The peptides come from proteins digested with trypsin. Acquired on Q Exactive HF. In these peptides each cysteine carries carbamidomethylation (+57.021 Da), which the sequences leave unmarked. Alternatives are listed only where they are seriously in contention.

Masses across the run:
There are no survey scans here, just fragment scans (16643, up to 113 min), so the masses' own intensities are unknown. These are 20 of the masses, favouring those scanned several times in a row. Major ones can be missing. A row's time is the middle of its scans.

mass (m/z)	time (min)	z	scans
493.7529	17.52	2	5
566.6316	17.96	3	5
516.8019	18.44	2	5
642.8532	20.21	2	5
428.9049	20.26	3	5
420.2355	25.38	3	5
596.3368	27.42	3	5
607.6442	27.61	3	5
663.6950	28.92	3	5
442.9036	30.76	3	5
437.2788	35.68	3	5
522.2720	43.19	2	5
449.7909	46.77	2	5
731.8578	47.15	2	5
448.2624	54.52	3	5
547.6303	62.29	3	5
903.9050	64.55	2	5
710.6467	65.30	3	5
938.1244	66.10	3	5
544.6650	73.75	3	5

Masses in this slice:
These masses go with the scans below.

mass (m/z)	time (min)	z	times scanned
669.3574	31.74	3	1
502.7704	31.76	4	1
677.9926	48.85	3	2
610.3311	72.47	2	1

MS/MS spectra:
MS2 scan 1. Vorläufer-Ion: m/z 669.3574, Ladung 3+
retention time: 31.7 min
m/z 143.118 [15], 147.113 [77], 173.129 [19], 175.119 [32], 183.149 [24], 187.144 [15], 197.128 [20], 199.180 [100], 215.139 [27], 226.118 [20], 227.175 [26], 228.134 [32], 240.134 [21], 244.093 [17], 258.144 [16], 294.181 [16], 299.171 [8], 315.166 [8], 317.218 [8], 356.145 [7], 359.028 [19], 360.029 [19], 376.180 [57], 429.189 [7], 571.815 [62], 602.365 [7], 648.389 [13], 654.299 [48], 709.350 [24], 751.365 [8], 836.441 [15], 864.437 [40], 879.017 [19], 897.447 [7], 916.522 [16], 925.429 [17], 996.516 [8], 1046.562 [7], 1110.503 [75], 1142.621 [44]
Identified fragments: y1 +K (147.113) | y3 +AV (317.218) | y5 +WV (602.365) | y8 +EGK (916.522) | y10 +PE (1142.621) | y10(2+) (571.815) | b4 (429.189) | b7 +GPA (654.299) | b8(2+) +P (376.180) | b9 +I (864.437) | a9 (836.441) | int(GPA) (226.118) | int(EGK) (315.166) | int(PEE) (356.145)
Sequences that fit:
* GAYHGPAPIPEEGKWVAVK (good)

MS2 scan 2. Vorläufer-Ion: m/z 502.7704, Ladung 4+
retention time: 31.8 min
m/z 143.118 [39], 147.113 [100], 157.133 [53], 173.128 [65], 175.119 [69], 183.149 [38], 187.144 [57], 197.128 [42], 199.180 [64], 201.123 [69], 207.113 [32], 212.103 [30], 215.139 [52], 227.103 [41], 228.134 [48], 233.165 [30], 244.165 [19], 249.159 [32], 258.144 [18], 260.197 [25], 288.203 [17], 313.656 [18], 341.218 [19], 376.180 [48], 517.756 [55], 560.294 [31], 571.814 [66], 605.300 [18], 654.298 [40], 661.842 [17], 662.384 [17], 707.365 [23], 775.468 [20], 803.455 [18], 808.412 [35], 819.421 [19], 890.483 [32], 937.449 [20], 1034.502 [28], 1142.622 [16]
Identified fragments: y1 +K (147.113) | y10 (1142.622) | y10(2+) (571.814) | b7 (654.298) | b8(2+) +P (376.180)
Sequences that fit:
* GAYHGPAPIPEEGKWVAVK picked at isotope +2 (tentative)

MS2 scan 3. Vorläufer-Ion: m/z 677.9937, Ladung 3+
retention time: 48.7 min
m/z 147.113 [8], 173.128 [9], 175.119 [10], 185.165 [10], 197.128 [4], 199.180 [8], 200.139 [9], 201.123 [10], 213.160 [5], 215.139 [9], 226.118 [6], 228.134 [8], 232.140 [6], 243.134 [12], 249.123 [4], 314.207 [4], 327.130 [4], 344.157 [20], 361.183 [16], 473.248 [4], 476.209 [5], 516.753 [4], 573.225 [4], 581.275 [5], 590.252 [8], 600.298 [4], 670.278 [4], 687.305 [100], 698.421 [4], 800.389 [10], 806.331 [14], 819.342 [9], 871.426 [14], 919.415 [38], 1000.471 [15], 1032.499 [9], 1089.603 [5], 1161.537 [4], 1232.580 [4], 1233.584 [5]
Identified fragments: -
Sequences that fit: none found

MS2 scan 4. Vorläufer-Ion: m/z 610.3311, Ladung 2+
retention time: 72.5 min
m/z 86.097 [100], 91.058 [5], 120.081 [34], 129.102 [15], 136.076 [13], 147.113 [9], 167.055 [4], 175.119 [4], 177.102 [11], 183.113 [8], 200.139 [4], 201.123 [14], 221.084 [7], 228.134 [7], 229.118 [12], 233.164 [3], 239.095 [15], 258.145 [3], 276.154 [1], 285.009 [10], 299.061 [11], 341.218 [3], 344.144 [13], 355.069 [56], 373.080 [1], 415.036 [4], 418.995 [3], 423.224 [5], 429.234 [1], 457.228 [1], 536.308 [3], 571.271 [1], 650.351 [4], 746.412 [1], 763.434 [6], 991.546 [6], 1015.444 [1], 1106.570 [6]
Identified fragments: y1 +K (147.113) | y4 +EFL (536.308) | y5 +N (650.351) | y6 +L (763.434) | y8 +DI (991.546) | y9 +D (1106.570) | b2 +ID (229.118) | b3 +D (344.144) | b4 +I (457.228) | y1-H2O (129.102) | y6-NH3 (746.412) | a2 (201.123) | a4 (429.234) | int(LN-CO) (200.139) | int(LN) (228.134) | int(ILN) (341.218) | Imm-L/I (86.097) | Imm-F (120.081)
Sequences that fit:
* IDDILNEFLK (firm)

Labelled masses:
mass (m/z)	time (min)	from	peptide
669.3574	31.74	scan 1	GAYHGPAPIPEEGKWVAVK
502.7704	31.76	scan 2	GAYHGPAPIPEEGKWVAVK picked at isotope +2 (uncertain)
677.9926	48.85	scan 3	unknown
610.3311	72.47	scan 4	IDDILNEFLK